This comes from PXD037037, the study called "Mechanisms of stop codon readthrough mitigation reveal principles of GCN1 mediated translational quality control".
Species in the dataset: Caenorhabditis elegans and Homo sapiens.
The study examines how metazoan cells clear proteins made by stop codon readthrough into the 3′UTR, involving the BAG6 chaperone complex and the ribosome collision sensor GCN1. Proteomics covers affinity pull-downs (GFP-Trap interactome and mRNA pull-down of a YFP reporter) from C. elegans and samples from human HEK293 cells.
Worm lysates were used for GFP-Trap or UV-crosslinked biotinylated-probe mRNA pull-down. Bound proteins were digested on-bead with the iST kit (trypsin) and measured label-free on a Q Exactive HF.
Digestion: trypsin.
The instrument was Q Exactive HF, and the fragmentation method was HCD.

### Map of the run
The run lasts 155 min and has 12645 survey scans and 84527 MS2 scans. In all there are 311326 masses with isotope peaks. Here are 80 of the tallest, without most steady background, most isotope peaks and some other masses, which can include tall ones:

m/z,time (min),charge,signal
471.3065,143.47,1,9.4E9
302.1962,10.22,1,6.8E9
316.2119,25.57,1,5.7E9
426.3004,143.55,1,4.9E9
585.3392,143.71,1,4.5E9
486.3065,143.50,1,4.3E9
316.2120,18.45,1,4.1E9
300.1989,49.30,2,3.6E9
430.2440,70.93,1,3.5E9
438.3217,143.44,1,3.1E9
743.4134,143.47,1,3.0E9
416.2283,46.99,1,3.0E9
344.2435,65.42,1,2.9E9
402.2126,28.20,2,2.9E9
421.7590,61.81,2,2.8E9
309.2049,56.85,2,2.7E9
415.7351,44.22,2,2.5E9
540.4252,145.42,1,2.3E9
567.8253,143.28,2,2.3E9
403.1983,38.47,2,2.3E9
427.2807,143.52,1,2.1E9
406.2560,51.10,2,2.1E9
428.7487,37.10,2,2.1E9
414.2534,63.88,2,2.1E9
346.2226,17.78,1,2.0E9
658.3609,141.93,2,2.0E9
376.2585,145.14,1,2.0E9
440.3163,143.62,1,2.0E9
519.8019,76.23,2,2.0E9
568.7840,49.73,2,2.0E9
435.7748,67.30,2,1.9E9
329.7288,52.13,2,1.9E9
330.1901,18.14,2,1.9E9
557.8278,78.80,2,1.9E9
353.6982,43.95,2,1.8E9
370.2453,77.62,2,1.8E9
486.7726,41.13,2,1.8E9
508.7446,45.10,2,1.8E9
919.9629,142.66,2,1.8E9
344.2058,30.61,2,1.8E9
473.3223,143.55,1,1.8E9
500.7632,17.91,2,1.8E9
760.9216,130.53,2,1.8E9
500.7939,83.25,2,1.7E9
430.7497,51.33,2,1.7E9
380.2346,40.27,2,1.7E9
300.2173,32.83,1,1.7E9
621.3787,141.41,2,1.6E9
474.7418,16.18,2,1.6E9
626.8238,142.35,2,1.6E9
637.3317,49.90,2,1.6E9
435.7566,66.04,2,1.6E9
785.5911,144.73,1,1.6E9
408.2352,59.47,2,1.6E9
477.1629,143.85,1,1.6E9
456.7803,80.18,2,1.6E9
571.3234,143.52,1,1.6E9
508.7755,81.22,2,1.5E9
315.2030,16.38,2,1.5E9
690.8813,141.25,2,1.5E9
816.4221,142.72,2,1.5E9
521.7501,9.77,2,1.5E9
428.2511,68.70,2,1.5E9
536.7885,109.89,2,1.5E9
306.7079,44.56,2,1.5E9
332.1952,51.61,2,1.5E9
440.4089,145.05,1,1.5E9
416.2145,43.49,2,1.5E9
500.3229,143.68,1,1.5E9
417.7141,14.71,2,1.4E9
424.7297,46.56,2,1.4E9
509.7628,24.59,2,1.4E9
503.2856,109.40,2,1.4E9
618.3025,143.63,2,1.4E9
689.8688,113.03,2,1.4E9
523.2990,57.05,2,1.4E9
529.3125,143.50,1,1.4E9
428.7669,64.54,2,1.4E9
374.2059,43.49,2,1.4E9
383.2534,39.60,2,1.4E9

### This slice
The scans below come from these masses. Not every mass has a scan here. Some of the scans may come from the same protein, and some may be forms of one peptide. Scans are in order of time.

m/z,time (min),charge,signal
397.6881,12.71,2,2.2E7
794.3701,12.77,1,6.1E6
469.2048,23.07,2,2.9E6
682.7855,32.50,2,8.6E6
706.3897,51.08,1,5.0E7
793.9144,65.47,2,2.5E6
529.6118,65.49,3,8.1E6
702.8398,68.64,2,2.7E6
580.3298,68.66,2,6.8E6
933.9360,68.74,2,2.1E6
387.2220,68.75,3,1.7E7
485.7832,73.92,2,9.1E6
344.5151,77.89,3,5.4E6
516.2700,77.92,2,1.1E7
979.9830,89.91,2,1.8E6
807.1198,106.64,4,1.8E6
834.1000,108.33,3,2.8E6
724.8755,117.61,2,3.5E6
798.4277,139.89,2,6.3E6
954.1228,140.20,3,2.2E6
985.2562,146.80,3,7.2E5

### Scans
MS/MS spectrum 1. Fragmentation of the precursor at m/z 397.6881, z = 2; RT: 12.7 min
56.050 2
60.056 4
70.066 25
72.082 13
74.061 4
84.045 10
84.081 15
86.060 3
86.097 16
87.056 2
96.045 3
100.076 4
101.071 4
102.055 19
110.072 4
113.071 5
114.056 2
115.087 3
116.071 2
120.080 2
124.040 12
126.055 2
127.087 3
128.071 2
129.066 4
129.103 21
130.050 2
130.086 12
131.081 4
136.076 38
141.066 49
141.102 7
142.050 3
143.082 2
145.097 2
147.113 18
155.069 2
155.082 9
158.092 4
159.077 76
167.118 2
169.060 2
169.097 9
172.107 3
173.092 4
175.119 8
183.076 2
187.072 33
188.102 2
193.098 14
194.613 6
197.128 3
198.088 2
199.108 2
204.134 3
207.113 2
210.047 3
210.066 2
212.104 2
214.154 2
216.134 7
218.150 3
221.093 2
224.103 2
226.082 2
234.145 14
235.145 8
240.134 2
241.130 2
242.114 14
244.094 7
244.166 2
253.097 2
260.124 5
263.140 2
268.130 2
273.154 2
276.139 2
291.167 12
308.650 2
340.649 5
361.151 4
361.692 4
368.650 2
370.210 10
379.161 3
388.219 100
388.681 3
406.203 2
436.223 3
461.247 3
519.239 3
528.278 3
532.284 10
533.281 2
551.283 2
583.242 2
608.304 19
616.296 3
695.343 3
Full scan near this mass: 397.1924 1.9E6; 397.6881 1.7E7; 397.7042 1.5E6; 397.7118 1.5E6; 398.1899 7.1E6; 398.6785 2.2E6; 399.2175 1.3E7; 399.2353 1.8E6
Matched peaks:
- imm(P), 70.066
- imm(E-H2O), 84.045
- imm(K-NH3), 84.081
- imm(E), 102.055
- PG-CO internal, 127.087
- y(1)-H2O, 129.103
- y(1)-NH3, 130.086
- imm(Y), 136.076
- y(1), 147.113
- PG internal, 155.082
- a(2), 159.077
- b(2)-H2O, 169.060
- b(2), 187.072
- GY-CO internal, 193.098
- y(4)²⁺, 194.613
- y(2)-H2O, 216.134
- GY internal, 221.093
- PGS-H2O internal, 224.103
- b(3)-H2O, 226.082
- y(2), 234.145
- PGS internal, 242.114
- b(3), 244.094
- y(3)-H2O, 273.154
- y(3), 291.167
- y(4)-H2O, 370.210
- y(4), 388.219
- prec-H2O²⁺, 388.681
- y(5), 551.283
- y(6), 608.304
Peptide: GEGYPGSK (very likely)

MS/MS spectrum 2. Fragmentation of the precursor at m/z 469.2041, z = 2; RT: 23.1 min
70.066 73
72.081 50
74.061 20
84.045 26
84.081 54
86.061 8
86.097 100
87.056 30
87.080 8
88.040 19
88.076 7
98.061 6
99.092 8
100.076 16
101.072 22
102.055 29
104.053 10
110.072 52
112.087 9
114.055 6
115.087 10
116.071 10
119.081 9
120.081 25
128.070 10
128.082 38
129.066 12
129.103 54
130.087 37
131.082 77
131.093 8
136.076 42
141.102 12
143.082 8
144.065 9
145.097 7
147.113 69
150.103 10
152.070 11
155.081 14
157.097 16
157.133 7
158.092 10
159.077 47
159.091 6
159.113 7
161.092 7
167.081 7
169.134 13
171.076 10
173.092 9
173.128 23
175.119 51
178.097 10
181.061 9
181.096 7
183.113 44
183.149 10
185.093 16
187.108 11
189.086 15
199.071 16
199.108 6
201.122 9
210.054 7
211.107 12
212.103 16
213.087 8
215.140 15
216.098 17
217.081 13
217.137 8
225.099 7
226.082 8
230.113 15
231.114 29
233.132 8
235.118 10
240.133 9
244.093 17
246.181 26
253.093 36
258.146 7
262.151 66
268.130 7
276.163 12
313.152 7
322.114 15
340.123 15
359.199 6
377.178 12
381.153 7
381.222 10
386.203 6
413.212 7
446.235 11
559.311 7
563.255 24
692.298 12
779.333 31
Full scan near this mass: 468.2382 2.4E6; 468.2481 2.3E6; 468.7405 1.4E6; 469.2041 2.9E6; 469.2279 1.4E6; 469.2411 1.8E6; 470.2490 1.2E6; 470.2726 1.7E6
Matched peaks:
- imm(E-H2O), 84.045
- imm(D), 88.040
- imm(E), 102.055
- imm(R-NH3), 112.087
- a(2), 131.082
- y(1)-NH3, 158.092
- b(2), 159.077
- imm(W), 159.091
- y(1), 175.119
- y(2), 262.151
- y(3), 377.178
- y(4), 563.255
- y(5), 692.298
- y(6), 779.333
Peptide: SASEWDSR (near certain)

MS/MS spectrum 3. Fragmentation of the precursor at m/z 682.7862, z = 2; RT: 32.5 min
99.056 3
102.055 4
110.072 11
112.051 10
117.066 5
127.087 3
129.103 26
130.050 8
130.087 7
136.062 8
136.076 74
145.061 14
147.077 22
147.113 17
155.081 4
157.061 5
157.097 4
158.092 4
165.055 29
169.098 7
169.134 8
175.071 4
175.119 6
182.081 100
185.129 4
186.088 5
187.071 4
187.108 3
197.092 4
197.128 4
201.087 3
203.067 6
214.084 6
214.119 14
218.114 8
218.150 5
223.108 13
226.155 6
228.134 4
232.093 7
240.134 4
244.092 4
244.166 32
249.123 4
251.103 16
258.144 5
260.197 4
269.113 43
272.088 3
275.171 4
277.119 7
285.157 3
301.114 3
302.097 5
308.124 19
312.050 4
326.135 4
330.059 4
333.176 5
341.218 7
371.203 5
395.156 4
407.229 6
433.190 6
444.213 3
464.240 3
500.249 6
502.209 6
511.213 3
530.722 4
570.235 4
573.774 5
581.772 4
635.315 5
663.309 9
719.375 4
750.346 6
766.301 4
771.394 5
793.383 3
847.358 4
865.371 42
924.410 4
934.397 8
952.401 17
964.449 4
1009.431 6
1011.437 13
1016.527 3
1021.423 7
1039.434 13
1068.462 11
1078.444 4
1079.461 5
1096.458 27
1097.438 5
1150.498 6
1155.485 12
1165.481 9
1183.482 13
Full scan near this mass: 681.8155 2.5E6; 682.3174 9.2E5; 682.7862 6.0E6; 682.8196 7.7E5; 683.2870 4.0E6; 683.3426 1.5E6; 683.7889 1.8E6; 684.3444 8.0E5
Matched peaks:
- imm(E), 102.055
- SG-CO internal, 117.066
- imm(Y), 136.076
- SG internal, 145.061
- SS-CO internal, 147.077
- SS-H2O internal, 157.061
- SS internal, 175.071
- y(1), 182.081
- a(2), 187.108
- b(2)-H2O, 197.092
- SD internal, 203.067
- SSG-H2O internal, 214.084
- SSG internal, 232.093
- y(2)-H2O, 251.103
- y(2), 269.113
- y(3)-H2O, 308.124
- y(3), 326.135
- b(3), 371.203
- y(4)-H2O, 395.156
- b(7)²⁺, 433.190
- b(4), 500.249
- b(9)-H2O²⁺, 511.213
- a(5), 635.315
- b(5), 663.309
- b(6), 750.346
- b(7)-H2O, 847.358
- b(7), 865.371
- a(8), 924.410
- b(8)-H2O, 934.397
- b(8), 952.401
- a(9), 1011.437
- b(9)-H2O, 1021.423
- b(9), 1039.434
- a(10), 1068.462
- b(10)-H2O, 1078.444
- b(10), 1096.458
- a(11), 1155.485
- b(11)-H2O, 1165.481
- b(11), 1183.482
Peptide: VDREYSDSSGSY (near certain)

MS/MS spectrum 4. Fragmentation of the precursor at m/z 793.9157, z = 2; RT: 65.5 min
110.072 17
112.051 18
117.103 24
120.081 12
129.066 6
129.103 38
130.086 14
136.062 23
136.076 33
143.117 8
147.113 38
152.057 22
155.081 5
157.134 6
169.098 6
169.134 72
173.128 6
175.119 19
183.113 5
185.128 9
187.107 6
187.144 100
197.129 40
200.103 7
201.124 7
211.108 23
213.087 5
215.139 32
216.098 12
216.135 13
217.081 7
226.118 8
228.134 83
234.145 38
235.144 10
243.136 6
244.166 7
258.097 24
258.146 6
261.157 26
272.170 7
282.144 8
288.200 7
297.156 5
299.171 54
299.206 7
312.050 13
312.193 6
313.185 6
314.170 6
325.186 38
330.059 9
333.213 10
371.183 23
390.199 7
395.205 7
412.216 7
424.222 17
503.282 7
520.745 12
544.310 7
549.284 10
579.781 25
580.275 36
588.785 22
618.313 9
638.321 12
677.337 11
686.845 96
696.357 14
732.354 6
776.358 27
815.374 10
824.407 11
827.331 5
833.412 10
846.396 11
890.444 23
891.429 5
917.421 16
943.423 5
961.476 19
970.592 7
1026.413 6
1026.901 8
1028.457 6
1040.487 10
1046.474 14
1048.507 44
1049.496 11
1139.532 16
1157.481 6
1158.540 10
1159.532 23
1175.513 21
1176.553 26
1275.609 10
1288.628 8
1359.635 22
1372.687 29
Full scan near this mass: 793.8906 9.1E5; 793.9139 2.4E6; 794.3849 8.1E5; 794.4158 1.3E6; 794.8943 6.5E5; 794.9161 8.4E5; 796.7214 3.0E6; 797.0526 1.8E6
Matched peaks:
- imm(H), 110.072
- imm(F), 120.081
- AG internal, 129.066
- y(1)-H2O, 129.103
- y(1)-NH3, 130.086
- y(1), 147.113
- VS-H2O internal, 169.098
- VS internal, 187.107
- a(2), 187.144
- b(2)-H2O, 197.129
- b(2), 215.139
- QS internal, 216.098
- y(2)-H2O, 216.135
- SE internal, 217.081
- y(2), 234.145
- b(3), 312.193
- PVQ internal, 325.186
- y(3), 333.213
- PVQS internal, 412.216
- y(5), 549.284
- y(11)-H2O²⁺, 579.781
- y(11)-NH3²⁺, 580.275
- y(11)²⁺, 588.785
- y(12)²⁺, 638.321
- b(13)²⁺, 677.337
- y(13)²⁺, 686.845
- y(6), 696.357
- y(7), 833.412
- y(8), 890.444
- y(9), 961.476
- y(10), 1048.507
- y(11)-H2O, 1158.540
- y(11)-NH3, 1159.532
- y(11), 1176.553
- y(13), 1372.687
Peptide: TIPVQSAGHFSEVSK (near certain)
Likely also present: VQALEEANNDLENK, charge 2, m/z 793.89; its peaks: b(2) 228.134, y(2) 261.157, b(3) 299.171, y(3) 390.199, y(4) 503.282, y(5) 618.313, y(6) 732.354, y(7) 846.396, y(9) 1046.474, y(10) 1175.513, y(12) 1359.635

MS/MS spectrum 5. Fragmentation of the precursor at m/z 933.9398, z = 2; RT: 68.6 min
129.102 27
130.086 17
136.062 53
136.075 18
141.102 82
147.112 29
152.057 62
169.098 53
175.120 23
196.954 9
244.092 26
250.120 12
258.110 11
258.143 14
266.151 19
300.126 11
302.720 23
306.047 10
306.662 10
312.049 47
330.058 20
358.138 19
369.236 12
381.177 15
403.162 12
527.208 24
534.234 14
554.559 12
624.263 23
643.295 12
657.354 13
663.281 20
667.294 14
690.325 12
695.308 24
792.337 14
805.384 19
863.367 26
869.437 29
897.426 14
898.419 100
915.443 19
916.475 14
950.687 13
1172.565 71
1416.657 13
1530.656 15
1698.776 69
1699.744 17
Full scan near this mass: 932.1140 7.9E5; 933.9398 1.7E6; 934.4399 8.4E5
Matched peaks:
- y(1)-H2O, 129.102
- y(1)-NH3, 130.086
- a(2), 141.102
- y(1), 147.112
- b(2), 169.098
- NE internal, 244.092
- y(2)-H2O, 258.143
- b(3), 266.151
- PPAD internal, 381.177
- PADNE internal, 527.208
- y(4), 534.234
- PPADNE internal, 624.263
- y(5), 663.281
- b(7), 695.308
- b(8), 792.337
- y(7), 863.367
- y(16)²⁺, 898.419
- y(10), 1172.565
- y(13), 1530.656
- y(15), 1698.776
Peptide: APPADNEPIVAEEEEEK (near certain)

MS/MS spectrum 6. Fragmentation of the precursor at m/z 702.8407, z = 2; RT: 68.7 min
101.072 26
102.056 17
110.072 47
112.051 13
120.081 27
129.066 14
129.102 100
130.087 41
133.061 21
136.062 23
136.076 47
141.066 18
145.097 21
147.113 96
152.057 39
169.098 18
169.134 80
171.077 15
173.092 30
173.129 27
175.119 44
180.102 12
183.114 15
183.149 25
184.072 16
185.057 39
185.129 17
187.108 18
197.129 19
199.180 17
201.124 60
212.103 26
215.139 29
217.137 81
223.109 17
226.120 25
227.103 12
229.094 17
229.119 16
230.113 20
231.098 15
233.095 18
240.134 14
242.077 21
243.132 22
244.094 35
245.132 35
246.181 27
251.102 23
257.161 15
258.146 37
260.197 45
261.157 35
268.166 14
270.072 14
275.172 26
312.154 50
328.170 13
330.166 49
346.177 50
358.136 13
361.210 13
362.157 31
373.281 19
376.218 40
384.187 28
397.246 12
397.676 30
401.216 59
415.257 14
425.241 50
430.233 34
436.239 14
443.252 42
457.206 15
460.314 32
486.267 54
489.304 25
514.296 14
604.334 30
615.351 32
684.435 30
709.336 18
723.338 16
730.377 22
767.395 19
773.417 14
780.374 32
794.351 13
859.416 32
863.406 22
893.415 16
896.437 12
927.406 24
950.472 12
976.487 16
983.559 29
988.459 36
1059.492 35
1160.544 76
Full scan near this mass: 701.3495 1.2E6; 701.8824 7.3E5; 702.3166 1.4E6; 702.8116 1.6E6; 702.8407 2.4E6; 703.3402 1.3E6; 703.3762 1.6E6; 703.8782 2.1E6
Matched peaks:
- imm(E), 102.056
- y(1), 175.119
- a(2), 217.137
- b(2), 245.132
- b(3)-H2O, 328.170
- b(3), 346.177
- y(3)-NH3, 384.187
- y(3), 401.216
- y(4), 514.296
- y(5), 615.351
- y(6), 730.377
- y(7), 859.416
- y(8), 988.459
- y(9), 1059.492
- y(10), 1160.544
Peptide: IMTAEEDTLPER (near certain)

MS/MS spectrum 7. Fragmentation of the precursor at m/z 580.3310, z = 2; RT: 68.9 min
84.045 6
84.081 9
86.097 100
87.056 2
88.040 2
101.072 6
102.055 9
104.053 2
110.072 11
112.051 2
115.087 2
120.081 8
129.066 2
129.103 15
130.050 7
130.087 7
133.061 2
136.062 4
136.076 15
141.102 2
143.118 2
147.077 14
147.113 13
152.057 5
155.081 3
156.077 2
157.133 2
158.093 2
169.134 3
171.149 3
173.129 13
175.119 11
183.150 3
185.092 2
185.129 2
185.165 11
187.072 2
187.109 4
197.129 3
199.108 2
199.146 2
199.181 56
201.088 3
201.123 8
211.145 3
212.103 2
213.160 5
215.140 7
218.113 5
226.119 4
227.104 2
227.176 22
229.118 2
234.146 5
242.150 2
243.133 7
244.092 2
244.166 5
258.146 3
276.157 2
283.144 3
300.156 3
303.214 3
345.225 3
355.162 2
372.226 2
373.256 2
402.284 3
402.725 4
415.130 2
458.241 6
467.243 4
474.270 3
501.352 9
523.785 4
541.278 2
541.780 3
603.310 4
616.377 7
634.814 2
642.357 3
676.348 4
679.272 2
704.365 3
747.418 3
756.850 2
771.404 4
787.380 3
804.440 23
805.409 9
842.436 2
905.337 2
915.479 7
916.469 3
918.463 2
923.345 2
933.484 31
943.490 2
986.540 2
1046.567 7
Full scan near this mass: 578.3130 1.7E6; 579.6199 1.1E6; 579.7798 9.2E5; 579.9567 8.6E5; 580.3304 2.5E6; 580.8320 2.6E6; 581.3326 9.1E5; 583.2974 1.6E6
Matched peaks:
- imm(E-H2O), 84.045
- imm(K-NH3), 84.081
- imm(L/I), 86.097
- imm(D), 88.040
- imm(E), 102.055
- imm(M), 104.053
- y(1)-H2O, 129.103
- y(1)-NH3, 130.087
- y(1), 147.113
- VV-CO internal, 171.149
- EG internal, 187.072
- VV internal, 199.146
- a(2), 199.181
- LE-CO internal, 215.140
- b(2), 227.176
- LE internal, 243.133
- LEG internal, 300.156
- y(2), 303.214
- y(3), 402.284
- y(7)²⁺, 402.725
- y(8)-H2O²⁺, 458.241
- y(8)²⁺, 467.243
- y(4), 501.352
- y(9)²⁺, 523.785
- y(5), 616.377
- y(6), 747.418
- y(7), 804.440
- y(8)-H2O, 915.479
- y(8), 933.484
- y(9), 1046.567
Peptide: ILEGMDVVRK (near certain)

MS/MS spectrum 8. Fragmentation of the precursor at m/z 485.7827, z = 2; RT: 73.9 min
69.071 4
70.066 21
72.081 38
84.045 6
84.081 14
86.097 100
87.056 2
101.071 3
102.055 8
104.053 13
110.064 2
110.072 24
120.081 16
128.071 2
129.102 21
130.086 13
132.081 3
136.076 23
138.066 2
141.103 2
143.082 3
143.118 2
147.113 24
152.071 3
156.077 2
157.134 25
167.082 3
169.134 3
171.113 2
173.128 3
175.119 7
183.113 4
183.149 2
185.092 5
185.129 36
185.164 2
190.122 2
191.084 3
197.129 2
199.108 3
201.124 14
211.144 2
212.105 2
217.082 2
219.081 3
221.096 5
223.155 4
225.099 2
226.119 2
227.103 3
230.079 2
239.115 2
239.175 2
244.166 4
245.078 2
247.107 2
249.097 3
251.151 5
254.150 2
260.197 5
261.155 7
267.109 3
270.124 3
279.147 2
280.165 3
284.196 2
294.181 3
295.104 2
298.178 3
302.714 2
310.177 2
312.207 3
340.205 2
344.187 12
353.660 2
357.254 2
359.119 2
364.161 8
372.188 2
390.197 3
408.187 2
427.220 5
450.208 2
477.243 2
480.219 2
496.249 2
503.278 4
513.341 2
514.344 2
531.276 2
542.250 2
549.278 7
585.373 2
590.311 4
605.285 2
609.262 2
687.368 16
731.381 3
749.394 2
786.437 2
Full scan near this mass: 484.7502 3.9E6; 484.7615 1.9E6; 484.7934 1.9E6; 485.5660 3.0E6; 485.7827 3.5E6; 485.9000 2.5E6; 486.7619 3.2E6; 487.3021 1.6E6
Matched peaks:
- imm(P), 70.066
- imm(V), 72.081
- imm(E-H2O), 84.045
- imm(K-NH3), 84.081
- imm(L/I), 86.097
- imm(N), 87.056
- imm(E), 102.055
- y(1)-H2O, 129.102
- y(1)-NH3, 130.086
- y(1), 147.113
- a(2), 157.134
- PS-H2O internal, 167.082
- VP-CO internal, 169.134
- SL-CO internal, 173.128
- SL-H2O internal, 183.113
- PS internal, 185.092
- b(2), 185.129
- VP internal, 197.129
- SL internal, 201.124
- y(2), 261.155
- PSL-H2O internal, 280.165
- b(3), 284.196
- PSL internal, 298.178
- y(6)²⁺, 344.187
- y(3)-H2O, 372.188
- y(3), 390.197
- PSLE internal, 427.220
- y(4), 503.278
- y(5), 590.311
- y(6), 687.368
- y(7), 786.437
Peptide: ALVPSLENK (near certain)

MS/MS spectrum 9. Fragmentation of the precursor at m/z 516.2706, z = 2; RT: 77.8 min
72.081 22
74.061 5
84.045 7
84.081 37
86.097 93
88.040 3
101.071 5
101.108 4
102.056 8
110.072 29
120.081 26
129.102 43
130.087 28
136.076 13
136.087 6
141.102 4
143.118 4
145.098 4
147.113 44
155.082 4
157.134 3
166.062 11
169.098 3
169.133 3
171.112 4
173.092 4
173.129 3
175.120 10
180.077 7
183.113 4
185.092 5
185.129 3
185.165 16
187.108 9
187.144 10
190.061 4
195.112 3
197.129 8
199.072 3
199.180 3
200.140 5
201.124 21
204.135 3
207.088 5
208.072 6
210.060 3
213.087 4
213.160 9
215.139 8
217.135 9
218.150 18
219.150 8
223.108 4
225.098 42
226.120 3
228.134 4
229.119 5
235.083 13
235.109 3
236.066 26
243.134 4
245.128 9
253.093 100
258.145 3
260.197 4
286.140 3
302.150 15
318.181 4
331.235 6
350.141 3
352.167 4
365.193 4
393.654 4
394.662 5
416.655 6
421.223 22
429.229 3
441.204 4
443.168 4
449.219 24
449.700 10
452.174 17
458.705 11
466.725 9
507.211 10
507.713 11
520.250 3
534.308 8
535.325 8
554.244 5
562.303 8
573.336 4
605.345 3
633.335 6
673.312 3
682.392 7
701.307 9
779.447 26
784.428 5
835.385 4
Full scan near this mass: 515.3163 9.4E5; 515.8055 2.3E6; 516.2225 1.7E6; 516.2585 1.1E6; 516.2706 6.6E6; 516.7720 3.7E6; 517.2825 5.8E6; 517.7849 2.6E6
Matched peaks:
- imm(K-NH3), 84.081
- imm(L/I), 86.097
- a(1), 88.040
- imm(K), 101.108
- imm(H), 110.072
- imm(F), 120.081
- y(1)-H2O, 129.102
- y(1)-NH3, 130.087
- y(1), 147.113
- IA-CO internal, 157.134
- IA internal, 185.129
- y(2)-H2O, 200.140
- y(2)-NH3, 201.124
- PF-CO internal, 217.135
- y(2), 218.150
- a(2), 225.098
- b(2)-H2O, 235.083
- PF internal, 245.128
- b(2), 253.093
- PFG internal, 302.150
- GFI internal, 318.181
- y(3), 331.235
- FGF internal, 352.167
- PFGF internal, 449.219
- y(5), 535.325
- PFGFI internal, 562.303
- a(6), 673.312
- y(6), 682.392
- b(6), 701.307
- y(7), 779.447
Peptide: DHPFGFIAK (near certain)

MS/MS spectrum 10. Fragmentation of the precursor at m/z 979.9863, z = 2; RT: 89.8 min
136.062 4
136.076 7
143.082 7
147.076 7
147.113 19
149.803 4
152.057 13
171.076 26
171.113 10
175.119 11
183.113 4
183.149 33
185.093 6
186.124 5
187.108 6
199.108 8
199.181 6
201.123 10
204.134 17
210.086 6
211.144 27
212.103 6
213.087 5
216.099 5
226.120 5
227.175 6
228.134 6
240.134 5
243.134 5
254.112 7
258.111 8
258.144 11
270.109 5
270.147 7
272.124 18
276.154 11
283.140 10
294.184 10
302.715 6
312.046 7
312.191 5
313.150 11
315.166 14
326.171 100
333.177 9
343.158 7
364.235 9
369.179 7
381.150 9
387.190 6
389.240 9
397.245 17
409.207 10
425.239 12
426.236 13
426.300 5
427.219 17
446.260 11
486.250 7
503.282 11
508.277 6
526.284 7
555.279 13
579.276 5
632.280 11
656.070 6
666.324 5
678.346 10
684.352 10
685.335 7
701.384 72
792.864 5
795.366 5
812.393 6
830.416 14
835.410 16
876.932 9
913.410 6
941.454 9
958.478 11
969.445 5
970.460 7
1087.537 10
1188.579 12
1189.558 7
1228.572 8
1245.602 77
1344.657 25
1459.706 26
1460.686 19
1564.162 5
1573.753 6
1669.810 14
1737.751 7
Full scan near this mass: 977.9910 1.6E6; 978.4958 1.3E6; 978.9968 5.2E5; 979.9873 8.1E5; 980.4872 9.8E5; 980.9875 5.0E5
Matched peaks:
- y(1), 147.113
- b(2)-H2O, 171.076
- y(2)-H2O, 258.144
- b(3)-H2O, 272.124
- y(2), 276.154
- TPL-H2O internal, 294.184
- TPL internal, 312.191
- PTN internal, 313.150
- PLD internal, 326.171
- b(4)-H2O, 369.179
- b(4), 387.190
- y(3), 389.240
- PLDV internal, 425.239
- PTNL internal, 426.236
- TPLD internal, 427.219
- y(4)-NH3, 486.250
- y(4), 503.282
- PTNLE internal, 555.279
- y(6)-NH3, 684.352
- y(6), 701.384
- y(7), 830.416
- y(15)²⁺, 835.410
- y(16)-H2O²⁺, 876.932
- y(8)-NH3, 941.454
- y(8), 958.478
- y(9), 1087.537
- y(10), 1188.579
- y(11)-NH3, 1228.572
- y(11), 1245.602
- y(12), 1344.657
- y(13), 1459.706
- y(15), 1669.810
Peptide: TSTPLDVGTEQEPTNLEK (near certain)

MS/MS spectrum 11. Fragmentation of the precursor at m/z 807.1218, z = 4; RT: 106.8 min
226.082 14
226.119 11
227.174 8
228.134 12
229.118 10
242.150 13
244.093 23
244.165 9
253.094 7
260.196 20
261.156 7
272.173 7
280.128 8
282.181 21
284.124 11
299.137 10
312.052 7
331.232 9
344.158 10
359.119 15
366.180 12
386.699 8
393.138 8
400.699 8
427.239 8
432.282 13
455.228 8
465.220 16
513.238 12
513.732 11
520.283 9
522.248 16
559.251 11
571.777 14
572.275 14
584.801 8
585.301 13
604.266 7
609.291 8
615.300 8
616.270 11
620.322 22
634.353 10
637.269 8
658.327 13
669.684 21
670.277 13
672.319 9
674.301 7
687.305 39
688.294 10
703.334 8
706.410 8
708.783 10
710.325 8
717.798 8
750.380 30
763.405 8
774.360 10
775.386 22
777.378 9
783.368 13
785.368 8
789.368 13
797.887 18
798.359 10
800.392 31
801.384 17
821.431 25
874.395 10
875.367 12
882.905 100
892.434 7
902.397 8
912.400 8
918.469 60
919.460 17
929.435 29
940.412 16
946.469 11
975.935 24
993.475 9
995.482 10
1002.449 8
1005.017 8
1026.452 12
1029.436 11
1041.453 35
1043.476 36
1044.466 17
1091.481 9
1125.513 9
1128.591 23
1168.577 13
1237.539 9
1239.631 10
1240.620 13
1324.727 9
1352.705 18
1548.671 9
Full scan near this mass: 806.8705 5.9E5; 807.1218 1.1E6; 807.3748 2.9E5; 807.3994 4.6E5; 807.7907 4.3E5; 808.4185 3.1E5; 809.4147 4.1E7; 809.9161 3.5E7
Matched peaks:
- ADP internal, 284.124
- y(3), 331.232
- b(6)²⁺, 344.158
- b(7)²⁺, 400.699
- y(4), 432.282
- b(8)²⁺, 465.220
- b(9)-H2O²⁺, 513.238
- b(9)-NH3²⁺, 513.732
- b(9)²⁺, 522.248
- b(10)²⁺, 571.777
- b(10)²⁺ isotope, 572.275
- b(5), 616.270
- b(6)-NH3, 670.277
- b(6), 687.305
- b(7)-NH3, 783.368
- b(7), 800.392
- y(15)-NH3²⁺, 874.395
- y(15)²⁺, 882.905
- b(8)-NH3, 912.400
- b(8), 929.435
- y(16)²⁺, 940.412
- y(17)²⁺, 975.935
- b(27)³⁺, 1026.452
- y(18)²⁺, 1041.453
- b(9), 1043.476
- b(10)-NH3, 1125.513
Peptide: QSRDEAIENVMADPNNYRDDDDVETLAK at M+2 (very likely)

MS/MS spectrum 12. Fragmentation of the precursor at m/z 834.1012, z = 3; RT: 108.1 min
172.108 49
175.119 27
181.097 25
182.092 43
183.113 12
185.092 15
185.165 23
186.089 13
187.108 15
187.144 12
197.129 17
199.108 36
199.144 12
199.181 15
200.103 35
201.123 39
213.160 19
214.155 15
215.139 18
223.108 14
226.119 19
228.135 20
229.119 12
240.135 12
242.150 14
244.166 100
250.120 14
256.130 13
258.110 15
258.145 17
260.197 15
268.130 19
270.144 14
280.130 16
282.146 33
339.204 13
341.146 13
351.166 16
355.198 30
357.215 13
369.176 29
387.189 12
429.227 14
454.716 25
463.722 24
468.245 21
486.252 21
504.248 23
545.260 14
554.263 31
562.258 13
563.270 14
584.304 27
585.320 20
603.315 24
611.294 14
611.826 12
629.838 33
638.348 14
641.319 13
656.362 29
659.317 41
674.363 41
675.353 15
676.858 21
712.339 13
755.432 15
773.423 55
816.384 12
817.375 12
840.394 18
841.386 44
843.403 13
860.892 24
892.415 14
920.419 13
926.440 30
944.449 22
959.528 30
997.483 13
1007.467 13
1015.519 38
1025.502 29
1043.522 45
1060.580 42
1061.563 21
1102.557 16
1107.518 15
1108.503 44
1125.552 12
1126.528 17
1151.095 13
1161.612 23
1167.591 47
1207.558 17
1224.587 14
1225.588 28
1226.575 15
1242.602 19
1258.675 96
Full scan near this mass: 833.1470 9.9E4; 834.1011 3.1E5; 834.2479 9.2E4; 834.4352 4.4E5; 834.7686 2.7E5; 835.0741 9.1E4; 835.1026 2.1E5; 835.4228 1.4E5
Matched peaks:
- a(2), 172.108
- b(2)-H2O, 182.092
- y(3)²⁺, 187.108
- b(2), 200.103
- y(2), 244.166
- b(3)-NH3, 280.130
- y(3)-H2O, 355.198
- SVVA internal, 357.215
- PTTS internal, 387.189
- PPPH internal, 429.227
- y(4), 504.248
- PPHTE internal, 562.258
- b(11)-H2O²⁺, 563.270
- PTTSVV internal, 585.320
- y(5), 603.315
- b(6)-NH3, 611.294
- y(12)²⁺, 629.838
- PPPHTE internal, 659.317
- y(6), 674.363
- b(7)-NH3, 712.339
- y(7), 773.423
- b(8)-H2O, 840.394
- b(8)-NH3, 841.386
- y(9), 959.528
- y(10), 1060.580
- y(21)²⁺, 1102.557
- b(11)-NH3, 1126.528
- y(22)²⁺, 1151.095
- y(11), 1161.612
- b(12)-H2O, 1224.587
- b(12)-NH3, 1225.588
- b(12), 1242.602
- y(12), 1258.675
Peptide: QAPPPHTEPSTVPTTSVVAVMEPK (near certain)

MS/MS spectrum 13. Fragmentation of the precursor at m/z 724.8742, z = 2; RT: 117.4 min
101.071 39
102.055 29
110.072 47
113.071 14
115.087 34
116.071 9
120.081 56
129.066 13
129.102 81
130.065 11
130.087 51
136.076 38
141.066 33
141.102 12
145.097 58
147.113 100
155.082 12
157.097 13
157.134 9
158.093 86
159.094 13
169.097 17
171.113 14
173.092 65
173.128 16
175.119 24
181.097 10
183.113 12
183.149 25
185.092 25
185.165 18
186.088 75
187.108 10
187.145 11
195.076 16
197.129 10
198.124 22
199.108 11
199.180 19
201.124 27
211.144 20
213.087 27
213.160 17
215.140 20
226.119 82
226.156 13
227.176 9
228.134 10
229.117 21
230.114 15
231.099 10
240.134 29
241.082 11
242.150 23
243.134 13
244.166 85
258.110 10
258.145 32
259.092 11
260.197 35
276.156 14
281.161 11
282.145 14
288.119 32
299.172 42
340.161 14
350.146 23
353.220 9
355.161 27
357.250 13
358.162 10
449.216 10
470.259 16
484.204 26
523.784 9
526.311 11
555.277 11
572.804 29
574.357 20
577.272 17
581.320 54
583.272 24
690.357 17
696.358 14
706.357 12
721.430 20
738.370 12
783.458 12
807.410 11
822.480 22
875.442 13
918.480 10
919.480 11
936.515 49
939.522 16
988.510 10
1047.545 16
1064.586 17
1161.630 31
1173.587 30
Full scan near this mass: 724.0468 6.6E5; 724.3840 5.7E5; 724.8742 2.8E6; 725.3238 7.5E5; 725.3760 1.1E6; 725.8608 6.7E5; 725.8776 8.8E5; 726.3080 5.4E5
Matched peaks:
- imm(Q), 101.071
- imm(F), 120.081
- y(1)-H2O, 129.102
- y(1)-NH3, 130.087
- a(2), 145.097
- y(1), 147.113
- b(2)-H2O, 155.082
- b(2), 173.092
- y(2), 260.197
- b(3), 288.119
- PQN internal, 340.161
- y(9)-H2O²⁺, 523.784
- y(10)-NH3²⁺, 572.804
- y(5), 574.357
- y(10)²⁺, 581.320
- y(6), 721.430
- y(7), 822.480
- y(8)-NH3, 919.480
- y(8), 936.515
- y(9)-NH3, 1047.545
- y(9), 1064.586
- y(10), 1161.630
Peptide: TADPQNTFSNLLK (near certain)

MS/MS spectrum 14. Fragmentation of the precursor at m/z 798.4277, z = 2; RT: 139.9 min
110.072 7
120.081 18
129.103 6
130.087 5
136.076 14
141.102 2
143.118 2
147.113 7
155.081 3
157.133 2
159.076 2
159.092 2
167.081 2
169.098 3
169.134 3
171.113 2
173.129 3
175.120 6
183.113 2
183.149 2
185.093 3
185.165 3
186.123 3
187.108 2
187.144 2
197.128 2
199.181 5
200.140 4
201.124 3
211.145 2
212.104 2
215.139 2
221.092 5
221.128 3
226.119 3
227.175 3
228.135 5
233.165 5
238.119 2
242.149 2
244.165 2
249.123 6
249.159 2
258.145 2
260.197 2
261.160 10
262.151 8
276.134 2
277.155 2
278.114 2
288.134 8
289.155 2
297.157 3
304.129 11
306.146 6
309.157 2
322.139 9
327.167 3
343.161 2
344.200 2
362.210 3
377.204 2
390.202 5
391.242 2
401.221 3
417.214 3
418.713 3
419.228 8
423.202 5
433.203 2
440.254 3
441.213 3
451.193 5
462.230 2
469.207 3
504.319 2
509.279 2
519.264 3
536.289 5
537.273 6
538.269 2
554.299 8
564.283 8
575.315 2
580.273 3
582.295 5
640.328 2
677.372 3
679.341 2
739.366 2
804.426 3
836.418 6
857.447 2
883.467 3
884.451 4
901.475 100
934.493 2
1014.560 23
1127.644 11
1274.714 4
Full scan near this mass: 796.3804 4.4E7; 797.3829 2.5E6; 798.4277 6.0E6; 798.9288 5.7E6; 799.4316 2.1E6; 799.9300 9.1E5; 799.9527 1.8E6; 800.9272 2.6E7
Matched peaks:
- imm(F), 120.081
- imm(Y), 136.076
- GT internal, 159.076
- y(1), 175.120
- IP-CO internal, 183.149
- LI-CO internal, 199.181
- IP internal, 211.145
- b(2), 221.092
- TF-CO internal, 221.128
- LI internal, 227.175
- FL-CO internal, 233.165
- QI internal, 242.149
- TF internal, 249.123
- FL internal, 261.160
- y(2), 262.151
- GTF-H2O internal, 288.134
- b(3)-H2O, 304.129
- GTF internal, 306.146
- PTQ-H2O internal, 309.157
- b(3), 322.139
- PTQ internal, 327.167
- TFL-H2O internal, 344.200
- TFL internal, 362.210
- GTFL internal, 419.228
- IPTQ internal, 440.254
- a(4), 441.213
- y(4), 462.230
- b(4), 469.207
- a(5), 554.299
- b(5)-H2O, 564.283
- y(5), 575.315
- b(5), 582.295
- PTQIAE internal, 640.328
- b(6)-H2O, 677.372
- y(7), 804.426
- y(8)-H2O, 883.467
- y(8)-NH3, 884.451
- y(8), 901.475
- y(9), 1014.560
- y(10), 1127.644
- y(11), 1274.714
Peptide: YGTFLIPTQIAESR (near certain)

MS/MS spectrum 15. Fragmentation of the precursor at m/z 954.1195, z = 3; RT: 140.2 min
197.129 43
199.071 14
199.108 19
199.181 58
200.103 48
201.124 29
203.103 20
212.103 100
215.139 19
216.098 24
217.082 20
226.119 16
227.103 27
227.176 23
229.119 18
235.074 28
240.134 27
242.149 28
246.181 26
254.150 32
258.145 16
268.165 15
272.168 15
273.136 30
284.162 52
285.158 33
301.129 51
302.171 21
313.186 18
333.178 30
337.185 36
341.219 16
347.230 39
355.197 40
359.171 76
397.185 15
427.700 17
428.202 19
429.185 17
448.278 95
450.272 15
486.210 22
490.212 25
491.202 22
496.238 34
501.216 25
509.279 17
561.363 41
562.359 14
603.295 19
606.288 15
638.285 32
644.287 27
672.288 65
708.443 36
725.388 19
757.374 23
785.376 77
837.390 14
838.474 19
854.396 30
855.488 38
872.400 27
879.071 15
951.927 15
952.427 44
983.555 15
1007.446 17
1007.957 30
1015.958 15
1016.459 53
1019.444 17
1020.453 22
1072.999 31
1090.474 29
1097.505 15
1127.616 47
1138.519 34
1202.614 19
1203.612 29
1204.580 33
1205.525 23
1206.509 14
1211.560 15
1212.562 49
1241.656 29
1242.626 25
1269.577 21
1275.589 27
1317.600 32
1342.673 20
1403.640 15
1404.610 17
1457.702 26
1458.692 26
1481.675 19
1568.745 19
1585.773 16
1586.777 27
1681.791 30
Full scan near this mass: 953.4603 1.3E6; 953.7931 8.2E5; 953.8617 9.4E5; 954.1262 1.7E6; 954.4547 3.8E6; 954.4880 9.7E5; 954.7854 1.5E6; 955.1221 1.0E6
Matched peaks:
- AGA internal, 200.103
- y(2), 246.181
- a(2), 273.136
- TTV-H2O internal, 284.162
- b(2), 301.129
- TTV internal, 302.171
- y(3), 347.230
- b(8)-H2O²⁺, 427.700
- b(4), 429.185
- y(4), 448.278
- b(5), 486.210
- b(9)-H2O²⁺, 501.216
- FFIT internal, 509.279
- y(5), 561.363
- b(12)²⁺, 638.285
- b(6), 672.288
- y(6), 708.443
- a(7), 757.374
- b(7), 785.376
- y(7)-NH3, 838.474
- b(8)-H2O, 854.396
- y(7), 855.488
- b(8), 872.400
- y(8), 983.555
- b(9), 1019.444
- b(9) isotope, 1020.453
- b(10), 1090.474
- y(10), 1127.616
- b(12)-CH4SO, 1211.560
- y(11), 1241.656
- b(14), 1403.640
- y(13), 1457.702
- y(15)-NH3, 1568.745
- y(15), 1585.773
- y(15) isotope, 1586.777
Peptide: HYGAGWLSM[Oxidation]ANAGADTNGSQFFITTVK (near certain)

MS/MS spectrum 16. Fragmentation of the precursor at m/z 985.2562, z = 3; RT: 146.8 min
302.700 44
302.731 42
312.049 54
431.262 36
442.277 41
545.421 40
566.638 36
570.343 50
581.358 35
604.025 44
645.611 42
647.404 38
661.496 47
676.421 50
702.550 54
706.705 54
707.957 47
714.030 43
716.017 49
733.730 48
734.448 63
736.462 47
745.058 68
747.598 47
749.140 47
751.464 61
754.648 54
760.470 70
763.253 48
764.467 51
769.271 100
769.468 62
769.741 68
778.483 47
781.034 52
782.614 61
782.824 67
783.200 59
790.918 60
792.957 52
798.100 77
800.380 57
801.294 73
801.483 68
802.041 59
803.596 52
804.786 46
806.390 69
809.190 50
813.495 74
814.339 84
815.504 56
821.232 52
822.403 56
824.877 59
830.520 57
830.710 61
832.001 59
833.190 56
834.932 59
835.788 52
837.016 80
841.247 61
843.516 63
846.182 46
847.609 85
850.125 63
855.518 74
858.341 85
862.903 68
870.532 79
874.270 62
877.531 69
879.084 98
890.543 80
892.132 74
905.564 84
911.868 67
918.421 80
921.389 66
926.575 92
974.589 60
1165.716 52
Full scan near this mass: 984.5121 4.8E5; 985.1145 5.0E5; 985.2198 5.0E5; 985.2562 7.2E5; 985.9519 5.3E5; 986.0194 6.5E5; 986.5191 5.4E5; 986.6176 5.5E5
Matched peaks: none made
Peptide: unassigned

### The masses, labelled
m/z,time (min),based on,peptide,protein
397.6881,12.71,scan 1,GEGYPGSK,cyn-5
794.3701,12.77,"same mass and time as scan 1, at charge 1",GEGYPGSK,cyn-5
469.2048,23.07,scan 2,SASEWDSR,"Complex I assembly factor TIMMDC1, mitochondrial (I2HAE1)"
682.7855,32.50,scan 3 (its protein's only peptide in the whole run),VDREYSDSSGSY,aqp-8 (rests on one peptide)
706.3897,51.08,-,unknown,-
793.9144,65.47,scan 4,TIPVQSAGHFSEVSK,pqn-22
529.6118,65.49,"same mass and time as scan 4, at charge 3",TIPVQSAGHFSEVSK,pqn-22
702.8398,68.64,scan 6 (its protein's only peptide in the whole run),IMTAEEDTLPER,aqp-1 (rests on one peptide)
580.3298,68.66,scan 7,ILEGMDVVRK,cyn-5
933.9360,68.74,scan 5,APPADNEPIVAEEEEEK,spat-2
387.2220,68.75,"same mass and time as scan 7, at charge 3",ILEGMDVVRK,cyn-5
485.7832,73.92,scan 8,ALVPSLENK,rpb-4
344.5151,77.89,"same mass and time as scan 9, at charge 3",DHPFGFIAK,ubc-9
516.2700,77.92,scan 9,DHPFGFIAK,ubc-9
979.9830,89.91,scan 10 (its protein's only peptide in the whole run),TSTPLDVGTEQEPTNLEK,natc-2 (rests on one peptide)
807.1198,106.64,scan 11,QSRDEAIENVMADPNNYRDDDDVETLAK at M+2,spat-2
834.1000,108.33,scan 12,QAPPPHTEPSTVPTTSVVAVMEPK,"Complex I assembly factor TIMMDC1, mitochondrial (I2HAE1)"
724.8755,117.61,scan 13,TADPQNTFSNLLK,pqn-27
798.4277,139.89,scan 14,YGTFLIPTQIAESR,fut-3
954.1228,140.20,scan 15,HYGAGWLSM[Oxidation]ANAGADTNGSQFFITTVK,cyn-5
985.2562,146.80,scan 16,unknown,-

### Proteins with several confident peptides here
- Scans 1, 7 and 15: 3 peptides of Peptidyl-prolyl cis-trans isomerase 5 (cyn-5, P52013). These scans cover residues 70-77, 117-143 and 157-166 of its 204 residues.
- Scans 2 and 12: 2 peptides of Complex I assembly factor TIMMDC1, mitochondrial (CELE_Y38F2AR.3, I2HAE1). These scans cover residues 30-53 and 248-255 of its 288 residues.
- Scans 5 and 11: 2 peptides of Protein lilliputian (spat-2, A0A1I6CM95). These scans cover residues 547-563 and 625-652 of its 965 residues.